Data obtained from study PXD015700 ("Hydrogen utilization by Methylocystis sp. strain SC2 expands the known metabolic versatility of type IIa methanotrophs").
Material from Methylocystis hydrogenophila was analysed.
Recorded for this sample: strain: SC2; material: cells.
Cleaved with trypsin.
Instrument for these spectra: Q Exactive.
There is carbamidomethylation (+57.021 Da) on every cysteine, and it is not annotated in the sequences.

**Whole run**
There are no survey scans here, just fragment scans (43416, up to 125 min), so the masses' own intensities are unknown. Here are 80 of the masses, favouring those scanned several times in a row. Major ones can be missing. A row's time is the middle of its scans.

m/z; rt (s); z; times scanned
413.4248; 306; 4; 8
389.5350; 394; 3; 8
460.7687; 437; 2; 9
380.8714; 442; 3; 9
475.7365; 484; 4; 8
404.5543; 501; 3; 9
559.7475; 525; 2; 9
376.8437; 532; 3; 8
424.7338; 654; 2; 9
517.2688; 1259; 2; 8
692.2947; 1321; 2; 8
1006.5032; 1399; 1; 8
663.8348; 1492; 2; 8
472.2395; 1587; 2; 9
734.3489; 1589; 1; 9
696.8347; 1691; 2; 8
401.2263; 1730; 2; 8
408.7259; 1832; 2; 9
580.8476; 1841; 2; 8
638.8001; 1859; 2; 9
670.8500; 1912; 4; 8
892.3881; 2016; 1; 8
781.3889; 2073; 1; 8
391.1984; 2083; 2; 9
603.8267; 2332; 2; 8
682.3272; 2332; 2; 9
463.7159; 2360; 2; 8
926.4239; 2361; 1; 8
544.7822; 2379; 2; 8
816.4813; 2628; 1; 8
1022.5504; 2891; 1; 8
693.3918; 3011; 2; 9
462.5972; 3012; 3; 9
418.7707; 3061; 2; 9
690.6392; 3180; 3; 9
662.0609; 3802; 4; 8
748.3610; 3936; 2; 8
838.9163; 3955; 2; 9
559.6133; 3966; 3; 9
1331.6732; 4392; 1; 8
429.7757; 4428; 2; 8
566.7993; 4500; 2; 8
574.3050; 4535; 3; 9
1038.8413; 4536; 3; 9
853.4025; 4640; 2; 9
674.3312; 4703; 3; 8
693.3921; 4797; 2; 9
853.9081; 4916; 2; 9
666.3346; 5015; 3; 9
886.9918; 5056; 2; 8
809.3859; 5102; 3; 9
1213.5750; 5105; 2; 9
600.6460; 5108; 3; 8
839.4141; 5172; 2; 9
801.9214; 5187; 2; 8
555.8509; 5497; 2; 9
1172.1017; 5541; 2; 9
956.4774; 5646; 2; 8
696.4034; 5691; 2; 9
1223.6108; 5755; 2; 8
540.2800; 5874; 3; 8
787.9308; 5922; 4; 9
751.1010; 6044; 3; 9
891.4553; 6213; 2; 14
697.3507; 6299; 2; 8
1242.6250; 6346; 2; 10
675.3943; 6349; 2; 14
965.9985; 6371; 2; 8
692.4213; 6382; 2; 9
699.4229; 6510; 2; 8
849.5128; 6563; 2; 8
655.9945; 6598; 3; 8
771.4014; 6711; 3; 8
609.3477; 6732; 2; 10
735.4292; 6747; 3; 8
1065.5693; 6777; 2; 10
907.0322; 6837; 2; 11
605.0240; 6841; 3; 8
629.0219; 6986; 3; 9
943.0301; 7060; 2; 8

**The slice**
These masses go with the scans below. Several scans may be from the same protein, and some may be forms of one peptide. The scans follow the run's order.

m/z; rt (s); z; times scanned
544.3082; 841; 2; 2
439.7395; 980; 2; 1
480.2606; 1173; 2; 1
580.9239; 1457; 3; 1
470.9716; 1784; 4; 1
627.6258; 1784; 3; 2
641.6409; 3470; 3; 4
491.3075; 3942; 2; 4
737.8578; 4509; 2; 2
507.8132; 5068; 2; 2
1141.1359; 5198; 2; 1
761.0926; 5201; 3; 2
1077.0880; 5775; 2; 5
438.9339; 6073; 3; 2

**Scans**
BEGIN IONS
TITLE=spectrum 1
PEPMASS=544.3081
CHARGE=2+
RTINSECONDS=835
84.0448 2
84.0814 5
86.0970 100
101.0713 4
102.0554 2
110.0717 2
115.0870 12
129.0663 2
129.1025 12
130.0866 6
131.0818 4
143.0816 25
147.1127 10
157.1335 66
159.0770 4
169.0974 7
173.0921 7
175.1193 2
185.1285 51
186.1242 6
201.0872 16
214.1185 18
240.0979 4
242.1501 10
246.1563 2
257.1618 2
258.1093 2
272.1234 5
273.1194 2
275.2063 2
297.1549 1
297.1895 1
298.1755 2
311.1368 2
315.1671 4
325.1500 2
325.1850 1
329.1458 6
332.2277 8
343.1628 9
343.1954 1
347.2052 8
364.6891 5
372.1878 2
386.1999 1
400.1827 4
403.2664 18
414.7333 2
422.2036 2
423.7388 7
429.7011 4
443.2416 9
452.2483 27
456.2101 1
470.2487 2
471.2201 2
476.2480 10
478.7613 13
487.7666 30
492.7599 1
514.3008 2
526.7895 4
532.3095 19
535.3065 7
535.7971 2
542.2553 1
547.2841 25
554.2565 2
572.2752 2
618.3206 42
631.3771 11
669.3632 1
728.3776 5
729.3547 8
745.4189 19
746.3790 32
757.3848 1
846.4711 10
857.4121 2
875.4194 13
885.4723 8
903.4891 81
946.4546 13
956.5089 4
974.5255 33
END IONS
Potential peptides:
* LAGTNVEAGKK	secure
Peak labels:
| m/z | ion |
|---|---|
| 84.0448 | imm. E-H2O |
| 84.0814 | imm. K-NH3 |
| 86.0970 | imm. L/I |
| 101.0713 | AG-CO internal |
| 102.0554 | imm. E |
| 129.0663 | AG internal |
| 129.1025 | y1-H2O |
| 130.0866 | y1-NH3 |
| 131.0818 | GT-CO internal |
| 147.1127 | y1 |
| 157.1335 | a2 |
| 159.0770 | GT internal |
| 173.0921 | EA-CO internal |
| 185.1285 | b2 |
| 186.1242 | GK internal |
| 201.0872 | EA internal |
| 214.1185 | NV internal |
| 240.0979 | EAG-H2O internal |
| 242.1501 | b3 |
| 257.1618 | AGK internal |
| 258.1093 | EAG internal |
| 273.1194 | GTN internal |
| 275.2063 | y2 |
| 297.1549 | TNV-H2O internal |
| 315.1671 | TNV internal |
| 325.1500 | NVE-H2O internal |
| 325.1850 | b4-H2O |
| 332.2277 | y3 |
| 343.1628 | NVE internal |
| 343.1954 | b4 |
| 372.1878 | GTNV internal |
| 403.2664 | y4 |
| 414.7333 | y8-H2O²⁺ |
| 423.7388 | y8²⁺ |
| 443.2416 | y9-H2O²⁺ |
| 452.2483 | y9²⁺ |
| 478.7613 | y10-H2O²⁺ |
| 487.7666 | y10²⁺ |
| 514.3008 | y5-H2O |
| 532.3095 | y5 |
| 535.3065 | precursor-H2O²⁺ |
| 535.7971 | precursor-NH3²⁺ |
| 631.3771 | y6 |
| 745.4189 | y7 |
| 846.4711 | y8 |
| 885.4723 | y9-H2O |
| 903.4891 | y9 |
| 956.5089 | y10-H2O |
| 974.5255 | y10 |

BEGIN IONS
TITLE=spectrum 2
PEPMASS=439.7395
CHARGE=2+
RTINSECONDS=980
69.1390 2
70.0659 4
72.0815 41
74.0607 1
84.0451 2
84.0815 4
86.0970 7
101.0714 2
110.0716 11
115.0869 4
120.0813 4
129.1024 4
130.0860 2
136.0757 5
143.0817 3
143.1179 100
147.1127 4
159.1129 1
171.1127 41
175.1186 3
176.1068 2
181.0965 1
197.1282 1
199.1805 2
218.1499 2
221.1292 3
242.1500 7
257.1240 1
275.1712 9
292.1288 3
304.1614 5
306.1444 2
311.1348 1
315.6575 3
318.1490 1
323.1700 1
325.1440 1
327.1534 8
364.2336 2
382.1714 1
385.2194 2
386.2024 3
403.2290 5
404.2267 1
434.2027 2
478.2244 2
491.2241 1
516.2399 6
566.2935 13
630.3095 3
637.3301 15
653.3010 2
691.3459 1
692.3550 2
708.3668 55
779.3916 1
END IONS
Potential peptides:
* AVAAYQGAK	secure
Peak labels:
| m/z | ion |
|---|---|
| 72.0815 | imm. V |
| 84.0451 | imm. Q-NH3 |
| 84.0815 | imm. K-NH3 |
| 101.0714 | imm. Q |
| 115.0869 | AA-CO internal |
| 129.1024 | y1-H2O |
| 130.0860 | y1-NH3 |
| 136.0757 | imm. Y |
| 143.0817 | AA internal |
| 143.1179 | a2 |
| 147.1127 | y1 |
| 171.1127 | b2 |
| 218.1499 | y2 |
| 242.1500 | b3 |
| 257.1240 | QGA internal |
| 275.1712 | y3 |
| 292.1288 | YQ internal |
| 306.1444 | AAY internal |
| 385.2194 | y4-H2O |
| 386.2024 | y4-NH3 |
| 403.2290 | y4 |
| 434.2027 | AAYQ internal |
| 566.2935 | y5 |
| 637.3301 | y6 |
| 691.3459 | y7-NH3 |
| 708.3668 | y7 |

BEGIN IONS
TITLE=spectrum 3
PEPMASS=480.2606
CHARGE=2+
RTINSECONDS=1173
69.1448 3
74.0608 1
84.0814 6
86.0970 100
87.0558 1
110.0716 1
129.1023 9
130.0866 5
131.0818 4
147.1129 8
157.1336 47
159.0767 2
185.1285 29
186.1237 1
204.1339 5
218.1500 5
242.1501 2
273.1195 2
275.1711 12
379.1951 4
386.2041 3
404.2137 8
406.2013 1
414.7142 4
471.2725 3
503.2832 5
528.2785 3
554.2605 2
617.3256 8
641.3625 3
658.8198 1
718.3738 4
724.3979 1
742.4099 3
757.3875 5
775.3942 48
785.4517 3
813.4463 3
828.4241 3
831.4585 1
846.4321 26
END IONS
Compared with scan 1, the neutral mass is about 128.09 Da lighter. The peaks in common include that scan's b2, b3 and y1. Shifted by that mass: scan 1's y3 to 204.1339 (y2 here), y4 to 275.1711 (y3 here), y5 to 404.2137 (y4 here), y6 to 503.2832 (y5 here), y7 to 617.3256 (y6 here).
Potential peptides:
* LAGTNVEAGK	secure
Peak labels:
| m/z | ion |
|---|---|
| 74.0608 | imm. T |
| 84.0814 | imm. K-NH3 |
| 86.0970 | imm. L/I |
| 87.0558 | imm. N |
| 129.1023 | y1-H2O |
| 130.0866 | y1-NH3 |
| 131.0818 | GT-CO internal |
| 147.1129 | y1 |
| 157.1336 | a2 |
| 159.0767 | GT internal |
| 185.1285 | b2 |
| 186.1237 | y2-H2O |
| 204.1339 | y2 |
| 242.1501 | b3 |
| 273.1195 | GTN internal |
| 275.1711 | y3 |
| 379.1951 | y8-H2O²⁺ |
| 386.2041 | y4-H2O |
| 404.2137 | y4 |
| 414.7142 | y9-H2O²⁺ |
| 503.2832 | y5 |
| 617.3256 | y6 |
| 718.3738 | y7 |
| 757.3875 | y8-H2O |
| 775.3942 | y8 |
| 828.4241 | y9-H2O |
| 846.4321 | y9 |

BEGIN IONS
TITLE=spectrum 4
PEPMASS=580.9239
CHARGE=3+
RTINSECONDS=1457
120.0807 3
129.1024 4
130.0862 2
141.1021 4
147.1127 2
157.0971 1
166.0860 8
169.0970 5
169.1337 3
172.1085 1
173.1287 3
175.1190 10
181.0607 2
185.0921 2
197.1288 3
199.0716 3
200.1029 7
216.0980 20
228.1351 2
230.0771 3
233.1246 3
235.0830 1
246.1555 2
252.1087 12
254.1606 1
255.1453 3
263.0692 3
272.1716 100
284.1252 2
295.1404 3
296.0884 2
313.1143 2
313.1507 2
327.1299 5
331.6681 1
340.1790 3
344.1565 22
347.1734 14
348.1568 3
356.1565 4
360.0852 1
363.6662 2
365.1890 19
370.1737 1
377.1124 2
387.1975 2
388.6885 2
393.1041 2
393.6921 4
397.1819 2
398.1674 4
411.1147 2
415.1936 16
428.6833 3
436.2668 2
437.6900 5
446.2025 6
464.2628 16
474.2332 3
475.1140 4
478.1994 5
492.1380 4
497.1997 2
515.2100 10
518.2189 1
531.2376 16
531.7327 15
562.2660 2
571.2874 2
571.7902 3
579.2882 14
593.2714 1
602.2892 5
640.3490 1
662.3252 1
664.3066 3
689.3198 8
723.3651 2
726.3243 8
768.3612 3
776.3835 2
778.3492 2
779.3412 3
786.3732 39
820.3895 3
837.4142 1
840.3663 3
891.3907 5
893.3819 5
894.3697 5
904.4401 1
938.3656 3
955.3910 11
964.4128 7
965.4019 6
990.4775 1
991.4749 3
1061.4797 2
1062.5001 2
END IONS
Potential peptides:
* HNIVDM[Oxidation]NDPSQSDPR	secure
Peak labels:
| m/z | ion |
|---|---|
| 157.0971 | PS-CO internal |
| 175.1190 | y1 |
| 185.0921 | PS internal |
| 216.0980 | SQ internal |
| 228.1351 | NI internal |
| 230.0771 | ND internal |
| 235.0830 | b2-NH3 |
| 252.1087 | b2 |
| 254.1606 | y2-H2O |
| 255.1453 | y2-NH3 |
| 263.0692 | DM[Oxidation] internal |
| 272.1716 | y2 |
| 295.1404 | PSQ-H2O internal |
| 313.1507 | PSQ internal |
| 327.1299 | NDP internal |
| 363.6662 | b6²⁺ |
| 365.1890 | b3 |
| 370.1737 | y3-NH3 |
| 377.1124 | DM[Oxidation]N internal |
| 387.1975 | y3 |
| 393.6921 | y7²⁺ |
| 436.2668 | a4 |
| 464.2628 | b4 |
| 474.2332 | y4 |
| 478.1994 | b8²⁺ |
| 492.1380 | DM[Oxidation]ND internal |
| 515.2100 | PSQSD internal |
| 518.2189 | b9-NH3²⁺ |
| 562.2660 | b5-NH3 |
| 579.2882 | b5 |
| 602.2892 | y5 |
| 662.3252 | b6-CH4SO |
| 689.3198 | y6 |
| 726.3243 | b6 |
| 768.3612 | y7-H2O |
| 786.3732 | y7 |
| 840.3663 | b7 |
| 891.3907 | b8-CH4SO |
| 938.3656 | b8-NH3 |
| 955.3910 | b8 |
Looks chimeric with: VPADNAMSEAR [z=2] - b2 197.1288, y2 246.1555, y5 593.2714, y6 664.3066, y7 778.3492, y8 893.3819, y9 964.4128

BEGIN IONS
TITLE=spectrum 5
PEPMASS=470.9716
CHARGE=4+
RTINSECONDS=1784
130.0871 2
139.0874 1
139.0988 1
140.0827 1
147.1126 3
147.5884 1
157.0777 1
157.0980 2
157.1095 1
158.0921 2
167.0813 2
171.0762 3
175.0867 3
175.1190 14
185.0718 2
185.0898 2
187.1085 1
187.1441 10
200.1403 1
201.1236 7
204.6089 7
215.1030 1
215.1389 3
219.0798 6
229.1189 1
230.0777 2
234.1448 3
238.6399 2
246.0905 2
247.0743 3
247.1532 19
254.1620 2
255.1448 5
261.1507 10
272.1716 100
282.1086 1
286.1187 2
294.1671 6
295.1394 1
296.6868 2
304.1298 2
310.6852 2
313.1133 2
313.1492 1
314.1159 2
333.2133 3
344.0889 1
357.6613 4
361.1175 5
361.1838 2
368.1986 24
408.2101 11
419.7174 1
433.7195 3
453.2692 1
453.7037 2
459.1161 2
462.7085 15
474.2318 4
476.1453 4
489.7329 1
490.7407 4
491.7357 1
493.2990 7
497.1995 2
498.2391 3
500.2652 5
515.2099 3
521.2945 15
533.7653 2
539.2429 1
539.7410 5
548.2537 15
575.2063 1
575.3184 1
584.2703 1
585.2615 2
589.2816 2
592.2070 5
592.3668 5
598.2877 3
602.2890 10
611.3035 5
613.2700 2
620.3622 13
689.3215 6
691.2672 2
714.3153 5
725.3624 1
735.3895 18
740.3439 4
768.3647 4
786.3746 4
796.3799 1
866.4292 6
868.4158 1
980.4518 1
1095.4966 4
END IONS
Compared with scan 4, this peptide measures about 140.11 Da heavier. Shared peaks include that scan's y1, y2, y4, y5, y6 and y7. Shifted by that mass, divided by the ion's charge: that scan's b6 to 866.4292 (b7 here), b6²⁺ to 433.7195 (b7²⁺ here), b8 to 1095.4966 (b9 here), b8²⁺ to 548.2537 (b9²⁺ here).
Potential peptides:
* RHNIVDMNDPSQSDPR	secure
Peak labels:
| m/z | ion |
|---|---|
| 147.5884 | b2²⁺ |
| 157.1095 | y1-H2O |
| 158.0921 | y1-NH3 |
| 175.1190 | y1 |
| 187.1085 | VD-CO internal |
| 204.6089 | b3²⁺ |
| 215.1030 | VD internal |
| 219.0798 | DM-CO internal |
| 230.0777 | ND internal |
| 246.0905 | MN internal |
| 247.0743 | DM internal |
| 254.1620 | y2-H2O |
| 255.1448 | y2-NH3 |
| 261.1507 | b4²⁺ |
| 272.1716 | y2 |
| 294.1671 | b2 |
| 295.1394 | PSQ-H2O internal |
| 310.6852 | b5²⁺ |
| 313.1492 | PSQ internal |
| 361.1175 | DMN internal |
| 368.1986 | b6²⁺ |
| 408.2101 | b3 |
| 433.7195 | b7²⁺ |
| 474.2318 | y4 |
| 476.1453 | DMND internal |
| 490.7407 | b8²⁺ |
| 493.2990 | a4 |
| 515.2099 | PSQSD internal |
| 521.2945 | b4 |
| 539.2429 | b9-H2O²⁺ |
| 539.7410 | b9-NH3²⁺ |
| 548.2537 | b9²⁺ |
| 585.2615 | y5-NH3 |
| 592.3668 | a5 |
| 602.2890 | y5 |
| 620.3622 | b5 |
| 689.3215 | y6 |
| 735.3895 | b6 |
| 768.3647 | y7-H2O |
| 786.3746 | y7 |
| 866.4292 | b7 |
| 1095.4966 | b9 |

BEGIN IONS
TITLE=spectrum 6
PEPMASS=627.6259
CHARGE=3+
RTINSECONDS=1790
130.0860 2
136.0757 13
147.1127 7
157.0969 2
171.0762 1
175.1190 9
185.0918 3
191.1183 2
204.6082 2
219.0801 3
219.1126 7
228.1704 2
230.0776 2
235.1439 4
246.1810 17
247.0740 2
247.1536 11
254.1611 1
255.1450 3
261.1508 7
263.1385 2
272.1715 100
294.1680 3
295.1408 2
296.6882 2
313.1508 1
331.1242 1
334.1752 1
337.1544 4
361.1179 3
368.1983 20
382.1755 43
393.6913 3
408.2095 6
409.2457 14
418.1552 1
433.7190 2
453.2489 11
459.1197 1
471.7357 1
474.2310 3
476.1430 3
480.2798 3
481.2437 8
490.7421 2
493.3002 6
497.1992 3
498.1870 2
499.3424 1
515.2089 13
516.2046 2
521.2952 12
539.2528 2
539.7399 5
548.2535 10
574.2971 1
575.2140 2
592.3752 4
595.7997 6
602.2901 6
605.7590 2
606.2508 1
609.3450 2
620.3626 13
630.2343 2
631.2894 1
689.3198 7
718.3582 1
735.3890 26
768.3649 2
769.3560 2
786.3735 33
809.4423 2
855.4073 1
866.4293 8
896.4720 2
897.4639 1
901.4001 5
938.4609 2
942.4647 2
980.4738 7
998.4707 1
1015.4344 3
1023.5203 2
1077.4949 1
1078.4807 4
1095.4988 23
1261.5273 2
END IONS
Same neutral mass as scan 5, in a different charge state and at about the same time. The peaks in common include scan 5's b9, b9²⁺, y1, y2, y4, y5, y6 and y7.
Potential peptides:
* RHNIVDMNDPSQSDPR	secure
Peak labels:
| m/z | ion |
|---|---|
| 157.0969 | PS-CO internal |
| 175.1190 | y1 |
| 185.0918 | PS internal |
| 204.6082 | b3²⁺ |
| 219.0801 | DM-CO internal |
| 230.0776 | ND internal |
| 247.0740 | DM internal |
| 254.1611 | y2-H2O |
| 255.1450 | y2-NH3 |
| 261.1508 | b4²⁺ |
| 272.1715 | y2 |
| 294.1680 | b2 |
| 295.1408 | PSQ-H2O internal |
| 313.1508 | PSQ internal |
| 331.1242 | QSD internal |
| 361.1179 | DMN internal |
| 368.1983 | b6²⁺ |
| 393.6913 | y7²⁺ |
| 408.2095 | b3 |
| 418.1552 | SQSD internal |
| 433.7190 | b7²⁺ |
| 474.2310 | y4 |
| 476.1430 | DMND internal |
| 490.7421 | b8²⁺ |
| 493.3002 | a4 |
| 515.2089 | PSQSD internal |
| 521.2952 | b4 |
| 539.2528 | b9-H2O²⁺ |
| 539.7399 | b9-NH3²⁺ |
| 548.2535 | b9²⁺ |
| 602.2901 | y5 |
| 620.3626 | b5 |
| 631.2894 | b11-H2O²⁺ |
| 689.3198 | y6 |
| 718.3582 | b6-NH3 |
| 735.3890 | b6 |
| 768.3649 | y7-H2O |
| 786.3735 | y7 |
| 866.4293 | b7 |
| 901.4001 | y8 |
| 980.4738 | b8 |
| 1015.4344 | y9 |
| 1077.4949 | b9-H2O |
| 1078.4807 | b9-NH3 |
| 1095.4988 | b9 |

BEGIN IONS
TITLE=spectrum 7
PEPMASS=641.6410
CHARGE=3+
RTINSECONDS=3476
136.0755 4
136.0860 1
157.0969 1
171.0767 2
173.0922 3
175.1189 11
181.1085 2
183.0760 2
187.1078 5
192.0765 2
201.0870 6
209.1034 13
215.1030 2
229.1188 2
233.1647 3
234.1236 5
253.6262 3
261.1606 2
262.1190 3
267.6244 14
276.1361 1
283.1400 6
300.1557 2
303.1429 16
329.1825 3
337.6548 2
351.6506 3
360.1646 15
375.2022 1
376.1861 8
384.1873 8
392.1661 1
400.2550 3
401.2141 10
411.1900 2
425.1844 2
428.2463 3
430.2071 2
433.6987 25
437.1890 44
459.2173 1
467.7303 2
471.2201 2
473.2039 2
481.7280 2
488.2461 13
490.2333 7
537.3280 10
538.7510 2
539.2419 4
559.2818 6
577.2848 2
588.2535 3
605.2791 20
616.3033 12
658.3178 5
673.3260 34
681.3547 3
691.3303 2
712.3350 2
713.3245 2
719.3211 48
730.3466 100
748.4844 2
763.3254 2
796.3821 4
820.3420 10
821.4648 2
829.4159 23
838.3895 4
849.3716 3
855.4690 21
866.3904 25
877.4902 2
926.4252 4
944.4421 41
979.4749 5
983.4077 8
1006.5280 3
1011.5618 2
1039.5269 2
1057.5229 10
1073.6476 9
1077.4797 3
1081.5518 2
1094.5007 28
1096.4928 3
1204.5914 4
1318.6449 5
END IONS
Potential peptides:
* HAGGNPANFLDVGGGASPER	secure
Peak labels:
| m/z | ion |
|---|---|
| 157.0969 | VG internal |
| 175.1189 | y1 |
| 181.1085 | a2 |
| 187.1078 | DV-CO internal |
| 209.1034 | b2 |
| 215.1030 | DV internal |
| 229.1188 | LD internal |
| 233.1647 | FL-CO internal |
| 234.1236 | NF-CO internal |
| 261.1606 | FL internal |
| 262.1190 | NF internal |
| 267.6244 | b6²⁺ |
| 283.1400 | NPA internal |
| 303.1429 | b7²⁺ |
| 351.6506 | b8-NH3²⁺ |
| 360.1646 | b8²⁺ |
| 375.2022 | NFL internal |
| 376.1861 | FLD internal |
| 384.1873 | y3-NH3 |
| 401.2141 | y3 |
| 425.1844 | b9-NH3²⁺ |
| 430.2071 | PANF internal |
| 433.6987 | b9²⁺ |
| 437.1890 | b5 |
| 471.2201 | y4-NH3 |
| 481.7280 | b10-NH3²⁺ |
| 488.2461 | y4 |
| 538.7510 | b11-H2O²⁺ |
| 539.2419 | b11-NH3²⁺ |
| 559.2818 | y5 |
| 577.2848 | a7 |
| 588.2535 | b7-NH3 |
| 605.2791 | b7 |
| 616.3033 | y6 |
| 658.3178 | PANFLD internal |
| 673.3260 | y7 |
| 691.3303 | a8 |
| 712.3350 | y8-H2O |
| 713.3245 | y8-NH3 |
| 719.3211 | b8 |
| 730.3466 | y8 |
| 829.4159 | y9 |
| 838.3895 | a9 |
| 849.3716 | b9-NH3 |
| 866.3904 | b9 |
| 926.4252 | y10-H2O |
| 944.4421 | y10 |
| 979.4749 | b10 |
| 1057.5229 | y11 |
| 1077.4797 | b11-NH3 |
| 1094.5007 | b11 |
| 1204.5914 | y12 |
| 1318.6449 | y13 |

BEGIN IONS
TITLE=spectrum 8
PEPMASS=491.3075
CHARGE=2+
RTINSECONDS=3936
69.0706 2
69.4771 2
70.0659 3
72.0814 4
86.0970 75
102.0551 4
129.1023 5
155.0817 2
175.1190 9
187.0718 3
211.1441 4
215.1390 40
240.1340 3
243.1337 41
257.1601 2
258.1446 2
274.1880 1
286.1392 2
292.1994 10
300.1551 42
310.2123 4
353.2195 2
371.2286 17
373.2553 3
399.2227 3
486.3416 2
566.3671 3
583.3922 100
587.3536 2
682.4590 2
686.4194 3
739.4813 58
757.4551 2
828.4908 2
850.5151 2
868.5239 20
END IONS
Potential peptides:
* IEGVPLVVR	secure
Peak labels:
| m/z | ion |
|---|---|
| 70.0659 | imm. P |
| 72.0814 | imm. V |
| 86.0970 | imm. L/I |
| 102.0551 | imm. E |
| 175.1190 | y1 |
| 187.0718 | EG internal |
| 211.1441 | PL internal |
| 215.1390 | a2 |
| 243.1337 | b2 |
| 257.1601 | y2-NH3 |
| 274.1880 | y2 |
| 286.1392 | EGV internal |
| 292.1994 | y5²⁺ |
| 300.1551 | b3 |
| 310.2123 | VPL internal |
| 371.2286 | a4 |
| 373.2553 | y3 |
| 399.2227 | b4 |
| 486.3416 | y4 |
| 566.3671 | y5-NH3 |
| 583.3922 | y5 |
| 682.4590 | y6 |
| 739.4813 | y7 |
| 850.5151 | y8-H2O |
| 868.5239 | y8 |

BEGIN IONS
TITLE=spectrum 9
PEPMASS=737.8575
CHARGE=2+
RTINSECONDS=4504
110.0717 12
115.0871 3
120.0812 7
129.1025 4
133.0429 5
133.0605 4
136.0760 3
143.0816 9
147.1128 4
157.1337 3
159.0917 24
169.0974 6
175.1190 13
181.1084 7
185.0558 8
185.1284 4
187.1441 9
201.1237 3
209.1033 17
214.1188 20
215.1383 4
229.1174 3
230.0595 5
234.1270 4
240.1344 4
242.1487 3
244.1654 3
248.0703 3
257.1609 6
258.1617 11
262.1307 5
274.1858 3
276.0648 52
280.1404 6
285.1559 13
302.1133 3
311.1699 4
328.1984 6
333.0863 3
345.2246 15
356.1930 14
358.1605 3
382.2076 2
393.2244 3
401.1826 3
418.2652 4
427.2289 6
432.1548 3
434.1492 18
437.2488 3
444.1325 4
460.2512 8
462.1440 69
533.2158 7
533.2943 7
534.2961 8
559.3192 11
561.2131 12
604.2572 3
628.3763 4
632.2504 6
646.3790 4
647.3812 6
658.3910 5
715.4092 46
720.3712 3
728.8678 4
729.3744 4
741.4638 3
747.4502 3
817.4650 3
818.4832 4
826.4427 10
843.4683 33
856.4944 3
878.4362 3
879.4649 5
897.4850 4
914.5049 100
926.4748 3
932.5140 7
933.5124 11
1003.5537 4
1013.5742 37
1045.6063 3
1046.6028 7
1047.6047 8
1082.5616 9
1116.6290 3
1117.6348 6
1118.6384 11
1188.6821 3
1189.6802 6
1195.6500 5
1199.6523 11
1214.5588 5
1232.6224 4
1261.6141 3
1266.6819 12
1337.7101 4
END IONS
Potential peptides:
* CDWVAQGVVDAVR	secure
Peak labels:
| m/z | ion |
|---|---|
| 133.0429 | a1 |
| 159.0917 | imm. W |
| 175.1190 | y1 |
| 248.0703 | a2 |
| 257.1609 | y2-NH3 |
| 274.1858 | y2 |
| 276.0648 | b2 |
| 285.1559 | QGV internal |
| 302.1133 | DW internal |
| 328.1984 | y3-NH3 |
| 345.2246 | y3 |
| 356.1930 | VAQG internal |
| 401.1826 | DWV internal |
| 434.1492 | a3 |
| 444.1325 | b3-H2O |
| 460.2512 | y4 |
| 462.1440 | b3 |
| 533.2158 | a4 |
| 559.3192 | y5 |
| 561.2131 | b4 |
| 604.2572 | a5 |
| 632.2504 | b5 |
| 658.3910 | y6 |
| 715.4092 | y7 |
| 826.4427 | y8-NH3 |
| 843.4683 | y8 |
| 897.4850 | y9-NH3 |
| 914.5049 | y9 |
| 1013.5742 | y10 |
| 1199.6523 | y11 |

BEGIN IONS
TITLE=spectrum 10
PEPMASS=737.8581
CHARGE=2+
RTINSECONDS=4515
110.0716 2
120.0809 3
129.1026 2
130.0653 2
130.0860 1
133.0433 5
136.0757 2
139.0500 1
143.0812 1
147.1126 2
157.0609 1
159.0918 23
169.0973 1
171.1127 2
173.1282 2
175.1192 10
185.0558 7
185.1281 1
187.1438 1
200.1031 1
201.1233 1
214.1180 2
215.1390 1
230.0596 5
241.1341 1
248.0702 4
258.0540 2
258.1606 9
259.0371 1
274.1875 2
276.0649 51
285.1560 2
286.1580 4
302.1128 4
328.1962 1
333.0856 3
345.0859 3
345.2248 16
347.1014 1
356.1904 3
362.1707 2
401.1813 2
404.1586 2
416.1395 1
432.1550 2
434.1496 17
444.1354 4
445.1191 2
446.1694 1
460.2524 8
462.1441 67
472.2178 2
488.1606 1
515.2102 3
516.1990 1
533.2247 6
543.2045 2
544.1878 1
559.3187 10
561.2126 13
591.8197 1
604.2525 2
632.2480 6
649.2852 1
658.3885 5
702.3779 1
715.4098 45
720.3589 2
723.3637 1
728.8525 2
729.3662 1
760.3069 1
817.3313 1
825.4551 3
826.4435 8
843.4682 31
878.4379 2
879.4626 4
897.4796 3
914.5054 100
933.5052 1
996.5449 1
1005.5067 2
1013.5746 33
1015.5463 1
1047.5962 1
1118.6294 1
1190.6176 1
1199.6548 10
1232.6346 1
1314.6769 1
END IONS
Same precursor as scan 9 and at about the same time. Recurring here: scan 9's y4, y5, y6, y7, y8, y9, y10 and y11.
Potential peptides:
* CDWVAQGVVDAVR	secure
Peak labels:
| m/z | ion |
|---|---|
| 133.0433 | a1 |
| 159.0918 | imm. W |
| 171.1127 | VA internal |
| 175.1192 | y1 |
| 200.1031 | AQ internal |
| 248.0702 | a2 |
| 258.0540 | b2-H2O |
| 274.1875 | y2 |
| 276.0649 | b2 |
| 285.1560 | QGV internal |
| 302.1128 | DW internal |
| 328.1962 | y3-NH3 |
| 345.2248 | y3 |
| 356.1904 | VAQG internal |
| 401.1813 | DWV internal |
| 434.1496 | a3 |
| 444.1354 | b3-H2O |
| 460.2524 | y4 |
| 462.1441 | b3 |
| 472.2178 | DWVA internal |
| 543.2045 | b4-H2O |
| 559.3187 | y5 |
| 561.2126 | b4 |
| 591.8197 | y11-NH3²⁺ |
| 604.2525 | a5 |
| 632.2480 | b5 |
| 658.3885 | y6 |
| 715.4098 | y7 |
| 728.8525 | precursor-H2O²⁺ |
| 760.3069 | b6 |
| 817.3313 | b7 |
| 825.4551 | y8-H2O |
| 826.4435 | y8-NH3 |
| 843.4682 | y8 |
| 897.4796 | y9-NH3 |
| 914.5054 | y9 |
| 996.5449 | y10-NH3 |
| 1013.5746 | y10 |
| 1199.6548 | y11 |
| 1314.6769 | y12 |

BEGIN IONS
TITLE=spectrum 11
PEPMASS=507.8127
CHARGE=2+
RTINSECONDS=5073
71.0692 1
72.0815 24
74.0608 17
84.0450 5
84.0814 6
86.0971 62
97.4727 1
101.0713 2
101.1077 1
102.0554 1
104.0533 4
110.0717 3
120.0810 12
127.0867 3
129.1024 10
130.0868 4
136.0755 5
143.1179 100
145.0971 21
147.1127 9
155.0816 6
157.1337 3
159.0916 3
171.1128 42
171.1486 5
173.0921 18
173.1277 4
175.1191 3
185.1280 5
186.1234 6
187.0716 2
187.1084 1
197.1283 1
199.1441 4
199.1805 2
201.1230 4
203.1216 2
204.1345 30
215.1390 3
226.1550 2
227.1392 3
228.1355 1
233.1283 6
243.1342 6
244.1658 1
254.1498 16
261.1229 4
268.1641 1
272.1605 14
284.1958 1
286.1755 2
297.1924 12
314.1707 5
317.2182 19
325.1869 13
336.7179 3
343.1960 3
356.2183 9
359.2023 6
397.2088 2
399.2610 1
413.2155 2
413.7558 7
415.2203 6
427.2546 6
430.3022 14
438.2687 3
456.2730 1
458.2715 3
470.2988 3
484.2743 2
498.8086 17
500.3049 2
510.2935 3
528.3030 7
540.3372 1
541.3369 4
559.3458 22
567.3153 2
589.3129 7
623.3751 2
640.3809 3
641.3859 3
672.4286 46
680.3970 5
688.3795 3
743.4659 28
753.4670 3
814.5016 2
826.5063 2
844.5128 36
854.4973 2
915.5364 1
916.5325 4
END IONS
Potential peptides:
* GLTALELLGK	secure
Peak labels:
| m/z | ion |
|---|---|
| 74.0608 | imm. T |
| 84.0450 | imm. E-H2O |
| 84.0814 | imm. K-NH3 |
| 86.0971 | imm. L/I |
| 101.1077 | imm. K |
| 102.0554 | imm. E |
| 129.1024 | y1-H2O |
| 130.0868 | y1-NH3 |
| 143.1179 | a2 |
| 145.0971 | TA-CO internal |
| 147.1127 | y1 |
| 155.0816 | TA-H2O internal |
| 157.1337 | AL-CO internal |
| 171.1128 | b2 |
| 173.0921 | TA internal |
| 185.1280 | AL internal |
| 186.1234 | y2-H2O |
| 187.1084 | y2-NH3 |
| 197.1283 | LT-H2O internal |
| 204.1345 | y2 |
| 215.1390 | LT internal |
| 243.1342 | LE internal |
| 244.1658 | a3 |
| 254.1498 | b3-H2O |
| 268.1641 | LTA-H2O internal |
| 272.1605 | b3 |
| 284.1958 | LLG internal |
| 286.1755 | LTA internal |
| 314.1707 | ALE internal |
| 317.2182 | y3 |
| 325.1869 | b4-H2O |
| 336.7179 | y6²⁺ |
| 343.1960 | b4 |
| 356.2183 | LEL internal |
| 399.2610 | LTAL internal |
| 413.7558 | y8-H2O²⁺ |
| 415.2203 | TALE internal |
| 427.2546 | ALEL internal |
| 430.3022 | y4 |
| 438.2687 | b5-H2O |
| 470.2988 | y9-H2O²⁺ |
| 498.8086 | precursor-H2O²⁺ |
| 541.3369 | y5-H2O |
| 559.3458 | y5 |
| 567.3153 | b6-H2O |
| 672.4286 | y6 |
| 680.3970 | b7-H2O |
| 743.4659 | y7 |
| 826.5063 | y8-H2O |
| 844.5128 | y8 |

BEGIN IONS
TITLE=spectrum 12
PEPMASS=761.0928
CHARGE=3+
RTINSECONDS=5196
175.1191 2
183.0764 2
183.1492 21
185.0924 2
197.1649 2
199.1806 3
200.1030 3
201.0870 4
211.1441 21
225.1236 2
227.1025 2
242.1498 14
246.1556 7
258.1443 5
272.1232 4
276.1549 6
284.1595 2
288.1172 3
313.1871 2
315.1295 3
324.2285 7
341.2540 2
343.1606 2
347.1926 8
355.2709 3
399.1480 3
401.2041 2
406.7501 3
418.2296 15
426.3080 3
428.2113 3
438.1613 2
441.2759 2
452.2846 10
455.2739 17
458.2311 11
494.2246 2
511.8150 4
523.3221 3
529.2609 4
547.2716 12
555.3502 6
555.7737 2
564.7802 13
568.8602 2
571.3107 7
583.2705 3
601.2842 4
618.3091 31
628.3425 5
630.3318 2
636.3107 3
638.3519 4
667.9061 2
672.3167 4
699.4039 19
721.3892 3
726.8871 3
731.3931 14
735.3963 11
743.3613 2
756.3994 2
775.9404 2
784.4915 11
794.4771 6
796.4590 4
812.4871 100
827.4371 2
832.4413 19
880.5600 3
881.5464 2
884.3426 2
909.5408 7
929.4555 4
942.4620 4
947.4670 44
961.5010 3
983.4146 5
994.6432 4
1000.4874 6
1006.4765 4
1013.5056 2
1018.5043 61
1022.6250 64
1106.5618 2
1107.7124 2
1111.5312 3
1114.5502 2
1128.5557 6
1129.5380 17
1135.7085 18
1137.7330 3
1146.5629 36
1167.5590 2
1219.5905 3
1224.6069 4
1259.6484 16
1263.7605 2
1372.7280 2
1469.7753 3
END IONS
Potential peptides:
* KIIAESGIPIIQADTLAEAAEK	secure
Peak labels:
| m/z | ion |
|---|---|
| 183.0764 | AE-H2O internal |
| 183.1492 | IP-CO internal |
| 200.1030 | QA internal |
| 201.0870 | AE internal |
| 211.1441 | IP internal |
| 242.1498 | IQ internal |
| 258.1443 | y2-H2O |
| 272.1232 | AEA internal |
| 276.1549 | y2 |
| 288.1172 | AES internal |
| 313.1871 | IQA internal |
| 315.1295 | QAD internal |
| 324.2285 | IPI internal |
| 343.1606 | AEAA internal |
| 347.1926 | y3 |
| 355.2709 | b3 |
| 401.2041 | y4-NH3 |
| 406.7501 | b8²⁺ |
| 418.2296 | y4 |
| 426.3080 | b4 |
| 428.2113 | IQAD internal |
| 452.2846 | PIIQ internal |
| 455.2739 | b9²⁺ |
| 511.8150 | b10²⁺ |
| 523.3221 | PIIQA internal |
| 529.2609 | y5-H2O |
| 547.2716 | y5 |
| 555.3502 | b5 |
| 564.7802 | y11-H2O²⁺ |
| 601.2842 | y6-NH3 |
| 618.3091 | y6 |
| 630.3318 | y12²⁺ |
| 638.3519 | PIIQAD internal |
| 667.9061 | b13²⁺ |
| 699.4039 | b7 |
| 726.8871 | y14-NH3²⁺ |
| 731.3931 | y7 |
| 735.3963 | y14²⁺ |
| 775.9404 | b15²⁺ |
| 784.4915 | a8 |
| 794.4771 | b8-H2O |
| 812.4871 | b8 |
| 832.4413 | y8 |
| 881.5464 | a9 |
| 909.5408 | b9 |
| 929.4555 | y9-H2O |
| 947.4670 | y9 |
| 1000.4874 | y10-H2O |
| 1018.5043 | y10 |
| 1022.6250 | b10 |
| 1107.7124 | a11 |
| 1128.5557 | y11-H2O |
| 1129.5380 | y11-NH3 |
| 1135.7085 | b11 |
| 1146.5629 | y11 |
| 1259.6484 | y12 |
| 1263.7605 | b12 |
| 1372.7280 | y13 |
| 1469.7753 | y14 |

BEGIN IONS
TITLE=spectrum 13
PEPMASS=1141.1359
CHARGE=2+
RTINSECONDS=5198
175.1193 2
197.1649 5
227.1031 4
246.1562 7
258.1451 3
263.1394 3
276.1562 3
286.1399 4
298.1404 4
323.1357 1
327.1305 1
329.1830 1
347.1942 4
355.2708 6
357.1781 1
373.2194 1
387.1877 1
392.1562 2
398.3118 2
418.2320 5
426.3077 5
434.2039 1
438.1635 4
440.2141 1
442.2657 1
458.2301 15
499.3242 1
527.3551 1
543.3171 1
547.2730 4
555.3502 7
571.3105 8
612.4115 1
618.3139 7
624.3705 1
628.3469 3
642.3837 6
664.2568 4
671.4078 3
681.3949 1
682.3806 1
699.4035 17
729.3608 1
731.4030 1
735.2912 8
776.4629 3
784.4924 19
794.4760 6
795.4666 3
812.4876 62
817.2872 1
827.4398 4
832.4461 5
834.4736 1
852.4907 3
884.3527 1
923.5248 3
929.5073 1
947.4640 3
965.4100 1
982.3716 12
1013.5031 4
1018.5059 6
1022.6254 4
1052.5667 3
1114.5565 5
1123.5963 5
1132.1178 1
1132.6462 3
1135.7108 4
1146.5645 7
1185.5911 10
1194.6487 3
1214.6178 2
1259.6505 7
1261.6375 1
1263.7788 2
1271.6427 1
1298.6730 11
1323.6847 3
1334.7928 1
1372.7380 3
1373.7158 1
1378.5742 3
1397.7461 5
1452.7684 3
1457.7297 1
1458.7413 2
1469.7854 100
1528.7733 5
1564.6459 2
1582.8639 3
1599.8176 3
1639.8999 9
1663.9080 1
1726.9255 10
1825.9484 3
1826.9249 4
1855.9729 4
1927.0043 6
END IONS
Same neutral mass as scan 12, in a different charge state and at about the same time. Shared peaks include scan 12's y7, y8, y9, y10, y11, y12, y13 and y14.
Potential peptides:
* KIIAESGIPIIQADTLAEAAEK	secure
Peak labels:
| m/z | ion |
|---|---|
| 258.1451 | y2-H2O |
| 276.1562 | y2 |
| 329.1830 | y3-H2O |
| 347.1942 | y3 |
| 355.2708 | b3 |
| 387.1877 | ESGI internal |
| 398.3118 | a4 |
| 418.2320 | y4 |
| 426.3077 | b4 |
| 527.3551 | a5 |
| 547.2730 | y5 |
| 555.3502 | b5 |
| 618.3139 | y6 |
| 624.3705 | b6-H2O |
| 642.3837 | b6 |
| 671.4078 | a7 |
| 681.3949 | b7-H2O |
| 682.3806 | b7-NH3 |
| 699.4035 | b7 |
| 731.4030 | y7 |
| 784.4924 | a8 |
| 794.4760 | b8-H2O |
| 795.4666 | b8-NH3 |
| 812.4876 | b8 |
| 832.4461 | y8 |
| 923.5248 | b18-H2O²⁺ |
| 947.4640 | y9 |
| 1018.5059 | y10 |
| 1022.6254 | b10 |
| 1135.7108 | b11 |
| 1146.5645 | y11 |
| 1259.6505 | y12 |
| 1263.7788 | b12 |
| 1334.7928 | b13 |
| 1372.7380 | y13 |
| 1452.7684 | y14-NH3 |
| 1469.7854 | y14 |
| 1582.8639 | y15 |
| 1639.8999 | y16 |
| 1726.9255 | y17 |
| 1855.9729 | y18 |
| 1927.0043 | y19 |

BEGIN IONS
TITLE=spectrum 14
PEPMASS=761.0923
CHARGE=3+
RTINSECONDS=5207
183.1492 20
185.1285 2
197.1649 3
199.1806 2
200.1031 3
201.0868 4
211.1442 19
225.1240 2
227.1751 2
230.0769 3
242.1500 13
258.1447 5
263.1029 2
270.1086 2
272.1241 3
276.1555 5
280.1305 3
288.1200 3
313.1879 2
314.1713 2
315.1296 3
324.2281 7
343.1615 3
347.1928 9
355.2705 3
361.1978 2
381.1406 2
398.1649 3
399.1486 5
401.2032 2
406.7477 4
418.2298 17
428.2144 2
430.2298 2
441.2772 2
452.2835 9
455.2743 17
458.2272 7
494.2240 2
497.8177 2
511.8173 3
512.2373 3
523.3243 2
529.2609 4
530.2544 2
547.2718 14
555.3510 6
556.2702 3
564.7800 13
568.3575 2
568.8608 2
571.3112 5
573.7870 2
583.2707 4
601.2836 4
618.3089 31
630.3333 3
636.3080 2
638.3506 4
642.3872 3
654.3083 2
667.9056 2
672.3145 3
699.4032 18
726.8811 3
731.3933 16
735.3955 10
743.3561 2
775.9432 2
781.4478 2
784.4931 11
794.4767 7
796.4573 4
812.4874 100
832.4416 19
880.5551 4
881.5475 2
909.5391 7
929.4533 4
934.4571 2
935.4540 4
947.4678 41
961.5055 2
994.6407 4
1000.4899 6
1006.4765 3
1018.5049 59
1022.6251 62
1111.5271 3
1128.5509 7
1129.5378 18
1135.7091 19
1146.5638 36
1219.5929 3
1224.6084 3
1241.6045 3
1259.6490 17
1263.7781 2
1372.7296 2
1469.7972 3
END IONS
Same precursor as scan 12 and at about the same time. Shared peaks include that scan's y9, y10, y11, y12, y12²⁺, y13, y14 and y14²⁺.
Potential peptides:
* KIIAESGIPIIQADTLAEAAEK	secure
Peak labels:
| m/z | ion |
|---|---|
| 183.1492 | IP-CO internal |
| 185.1285 | IA internal |
| 199.1806 | II-CO internal |
| 200.1031 | QA internal |
| 201.0868 | AE internal |
| 211.1442 | IP internal |
| 227.1751 | II internal |
| 242.1500 | IQ internal |
| 258.1447 | y2-H2O |
| 270.1086 | AES-H2O internal |
| 272.1241 | AEA internal |
| 276.1555 | y2 |
| 288.1200 | AES internal |
| 313.1879 | IQA internal |
| 314.1713 | IAE internal |
| 315.1296 | QAD internal |
| 324.2281 | IPI internal |
| 343.1615 | AEAA internal |
| 347.1928 | y3 |
| 355.2705 | b3 |
| 401.2032 | y4-NH3 |
| 406.7477 | b8²⁺ |
| 418.2298 | y4 |
| 428.2144 | IQAD internal |
| 452.2835 | PIIQ internal |
| 455.2743 | b9²⁺ |
| 511.8173 | b10²⁺ |
| 523.3243 | PIIQA internal |
| 529.2609 | y5-H2O |
| 547.2718 | y5 |
| 555.3510 | b5 |
| 564.7800 | y11-H2O²⁺ |
| 568.3575 | b11²⁺ |
| 568.8608 | b11²⁺+i |
| 573.7870 | y11²⁺ |
| 601.2836 | y6-NH3 |
| 618.3089 | y6 |
| 630.3333 | y12²⁺ |
| 638.3506 | PIIQAD internal |
| 642.3872 | b6 |
| 667.9056 | b13²⁺ |
| 699.4032 | b7 |
| 726.8811 | y14-NH3²⁺ |
| 731.3933 | y7 |
| 735.3955 | y14²⁺ |
| 775.9432 | b15²⁺ |
| 784.4931 | a8 |
| 794.4767 | b8-H2O |
| 812.4874 | b8 |
| 832.4416 | y8 |
| 881.5475 | a9 |
| 909.5391 | b9 |
| 929.4533 | y9-H2O |
| 947.4678 | y9 |
| 1000.4899 | y10-H2O |
| 1018.5049 | y10 |
| 1022.6251 | b10 |
| 1128.5509 | y11-H2O |
| 1129.5378 | y11-NH3 |
| 1135.7091 | b11 |
| 1146.5638 | y11 |
| 1259.6490 | y12 |
| 1263.7781 | b12 |
| 1372.7296 | y13 |
| 1469.7972 | y14 |

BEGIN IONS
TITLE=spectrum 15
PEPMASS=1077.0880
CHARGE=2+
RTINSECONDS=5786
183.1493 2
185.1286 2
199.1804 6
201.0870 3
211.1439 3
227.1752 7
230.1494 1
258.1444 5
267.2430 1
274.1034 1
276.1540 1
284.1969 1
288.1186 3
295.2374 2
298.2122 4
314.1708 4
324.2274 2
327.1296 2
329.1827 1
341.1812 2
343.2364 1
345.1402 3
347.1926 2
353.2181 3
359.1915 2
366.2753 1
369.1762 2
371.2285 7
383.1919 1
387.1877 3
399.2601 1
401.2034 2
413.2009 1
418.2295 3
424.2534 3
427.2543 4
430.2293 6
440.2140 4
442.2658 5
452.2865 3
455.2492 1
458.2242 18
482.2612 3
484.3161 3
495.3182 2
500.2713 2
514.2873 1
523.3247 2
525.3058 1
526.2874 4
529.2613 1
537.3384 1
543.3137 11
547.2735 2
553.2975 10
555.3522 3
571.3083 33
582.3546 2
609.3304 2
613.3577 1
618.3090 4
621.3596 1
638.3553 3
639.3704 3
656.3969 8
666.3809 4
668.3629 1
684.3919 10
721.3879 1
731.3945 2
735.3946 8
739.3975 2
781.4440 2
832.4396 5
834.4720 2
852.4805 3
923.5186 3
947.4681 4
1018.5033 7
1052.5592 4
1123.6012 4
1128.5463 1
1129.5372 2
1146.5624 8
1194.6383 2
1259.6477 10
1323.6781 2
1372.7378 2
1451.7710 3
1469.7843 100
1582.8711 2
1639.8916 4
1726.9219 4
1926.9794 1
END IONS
Against scan 14, the neutral mass is about 128.09 Da lighter. Shared peaks include scan 14's y8, y9, y10, y11, y12, y13, y14 and y14²⁺. Shifted by that mass: that scan's b3 to 227.1752 (b2 here), b5 to 427.2543 (b4 here), b6 to 514.2873 (b5 here), b7 to 571.3083 (b6 here), b8 to 684.3919 (b7 here).
Potential peptides:
* IIAESGIPIIQADTLAEAAEK	secure
Peak labels:
| m/z | ion |
|---|---|
| 183.1493 | IP-CO internal |
| 185.1286 | IA internal |
| 199.1804 | a2 |
| 201.0870 | AE internal |
| 211.1439 | IP internal |
| 227.1752 | b2 |
| 258.1444 | y2-H2O |
| 274.1034 | ESG internal |
| 276.1540 | y2 |
| 288.1186 | AES internal |
| 298.2122 | b3 |
| 314.1708 | IAE internal |
| 324.2274 | IPI internal |
| 329.1827 | y3-H2O |
| 345.1402 | AESG internal |
| 347.1926 | y3 |
| 387.1877 | ESGI internal |
| 399.2601 | a4 |
| 401.2034 | y4-NH3 |
| 418.2295 | y4 |
| 427.2543 | b4 |
| 452.2865 | PIIQ internal |
| 514.2873 | b5 |
| 523.3247 | PIIQA internal |
| 529.2613 | y5-H2O |
| 543.3137 | a6 |
| 547.2735 | y5 |
| 553.2975 | b6-H2O |
| 571.3083 | b6 |
| 618.3090 | y6 |
| 656.3969 | a7 |
| 666.3809 | b7-H2O |
| 684.3919 | b7 |
| 731.3945 | y7 |
| 735.3946 | y14²⁺ |
| 781.4440 | b8 |
| 832.4396 | y8 |
| 947.4681 | y9 |
| 1018.5033 | y10 |
| 1128.5463 | y11-H2O |
| 1129.5372 | y11-NH3 |
| 1146.5624 | y11 |
| 1259.6477 | y12 |
| 1372.7378 | y13 |
| 1451.7710 | y14-H2O |
| 1469.7843 | y14 |
| 1582.8711 | y15 |
| 1639.8916 | y16 |
| 1726.9219 | y17 |

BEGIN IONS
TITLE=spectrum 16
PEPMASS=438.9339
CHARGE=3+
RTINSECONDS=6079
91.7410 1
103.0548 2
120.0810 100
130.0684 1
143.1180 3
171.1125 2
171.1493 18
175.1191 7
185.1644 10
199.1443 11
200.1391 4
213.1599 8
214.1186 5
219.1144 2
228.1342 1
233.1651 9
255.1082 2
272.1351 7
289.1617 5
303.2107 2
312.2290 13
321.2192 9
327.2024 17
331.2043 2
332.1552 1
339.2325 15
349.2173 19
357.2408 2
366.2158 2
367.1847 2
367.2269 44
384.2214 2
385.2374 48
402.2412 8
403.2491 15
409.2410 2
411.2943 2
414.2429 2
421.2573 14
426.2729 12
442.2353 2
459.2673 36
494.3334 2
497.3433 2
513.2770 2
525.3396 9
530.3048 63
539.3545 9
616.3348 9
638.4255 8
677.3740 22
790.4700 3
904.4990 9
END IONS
Potential peptides:
* VVLVNIFAGINR	secure
Peak labels:
| m/z | ion |
|---|---|
| 120.0810 | imm. F |
| 143.1180 | GI-CO internal |
| 171.1125 | GI internal |
| 171.1493 | a2 |
| 175.1191 | y1 |
| 185.1644 | VL-CO internal |
| 199.1443 | b2 |
| 200.1391 | NI-CO internal |
| 213.1599 | VL internal |
| 214.1186 | VN internal |
| 219.1144 | FA internal |
| 228.1342 | NI internal |
| 272.1351 | y2-NH3 |
| 289.1617 | y2 |
| 312.2290 | b3 |
| 327.2024 | LVN internal |
| 411.2943 | b4 |
| 426.2729 | VLVN internal |
| 459.2673 | y4 |
| 497.3433 | a5 |
| 513.2770 | y5-NH3 |
| 525.3396 | b5 |
| 530.3048 | y5 |
| 638.4255 | b6 |
| 677.3740 | y6 |
| 904.4990 | y8 |

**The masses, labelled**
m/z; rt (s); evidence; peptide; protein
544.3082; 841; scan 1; LAGTNVEAGKK; sucC
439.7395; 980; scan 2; AVAAYQGAK; sucC
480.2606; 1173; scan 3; LAGTNVEAGK; sucC
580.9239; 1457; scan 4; HNIVDM[Oxidation]NDPSQSDPR; sucC
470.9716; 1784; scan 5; RHNIVDMNDPSQSDPR; sucC
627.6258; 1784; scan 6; RHNIVDMNDPSQSDPR; sucC
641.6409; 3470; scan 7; HAGGNPANFLDVGGGASPER; sucC
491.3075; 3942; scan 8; IEGVPLVVR; sucC
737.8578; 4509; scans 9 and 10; CDWVAQGVVDAVR; sucC
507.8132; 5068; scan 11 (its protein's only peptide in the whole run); GLTALELLGK; C-type cytochrome (A0ABX6EJ69) (rests on one peptide)
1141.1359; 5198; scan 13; KIIAESGIPIIQADTLAEAAEK; sucC
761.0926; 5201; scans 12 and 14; KIIAESGIPIIQADTLAEAAEK; sucC
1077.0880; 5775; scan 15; IIAESGIPIIQADTLAEAAEK; sucC
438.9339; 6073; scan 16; VVLVNIFAGINR; sucC

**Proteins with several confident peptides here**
- Scans 1, 2, 3, 4, 5, 6, 7, 8, 9, 10, 12, 13, 14, 15 and 16: 11 peptides of Succinate--CoA ligase [ADP-forming] subunit beta (sucC, A0ABX6EIR5, Methylocystis rosea). These scans cover residues 226-241, 278-297, 313-337 and 341-390 of its 390 residues.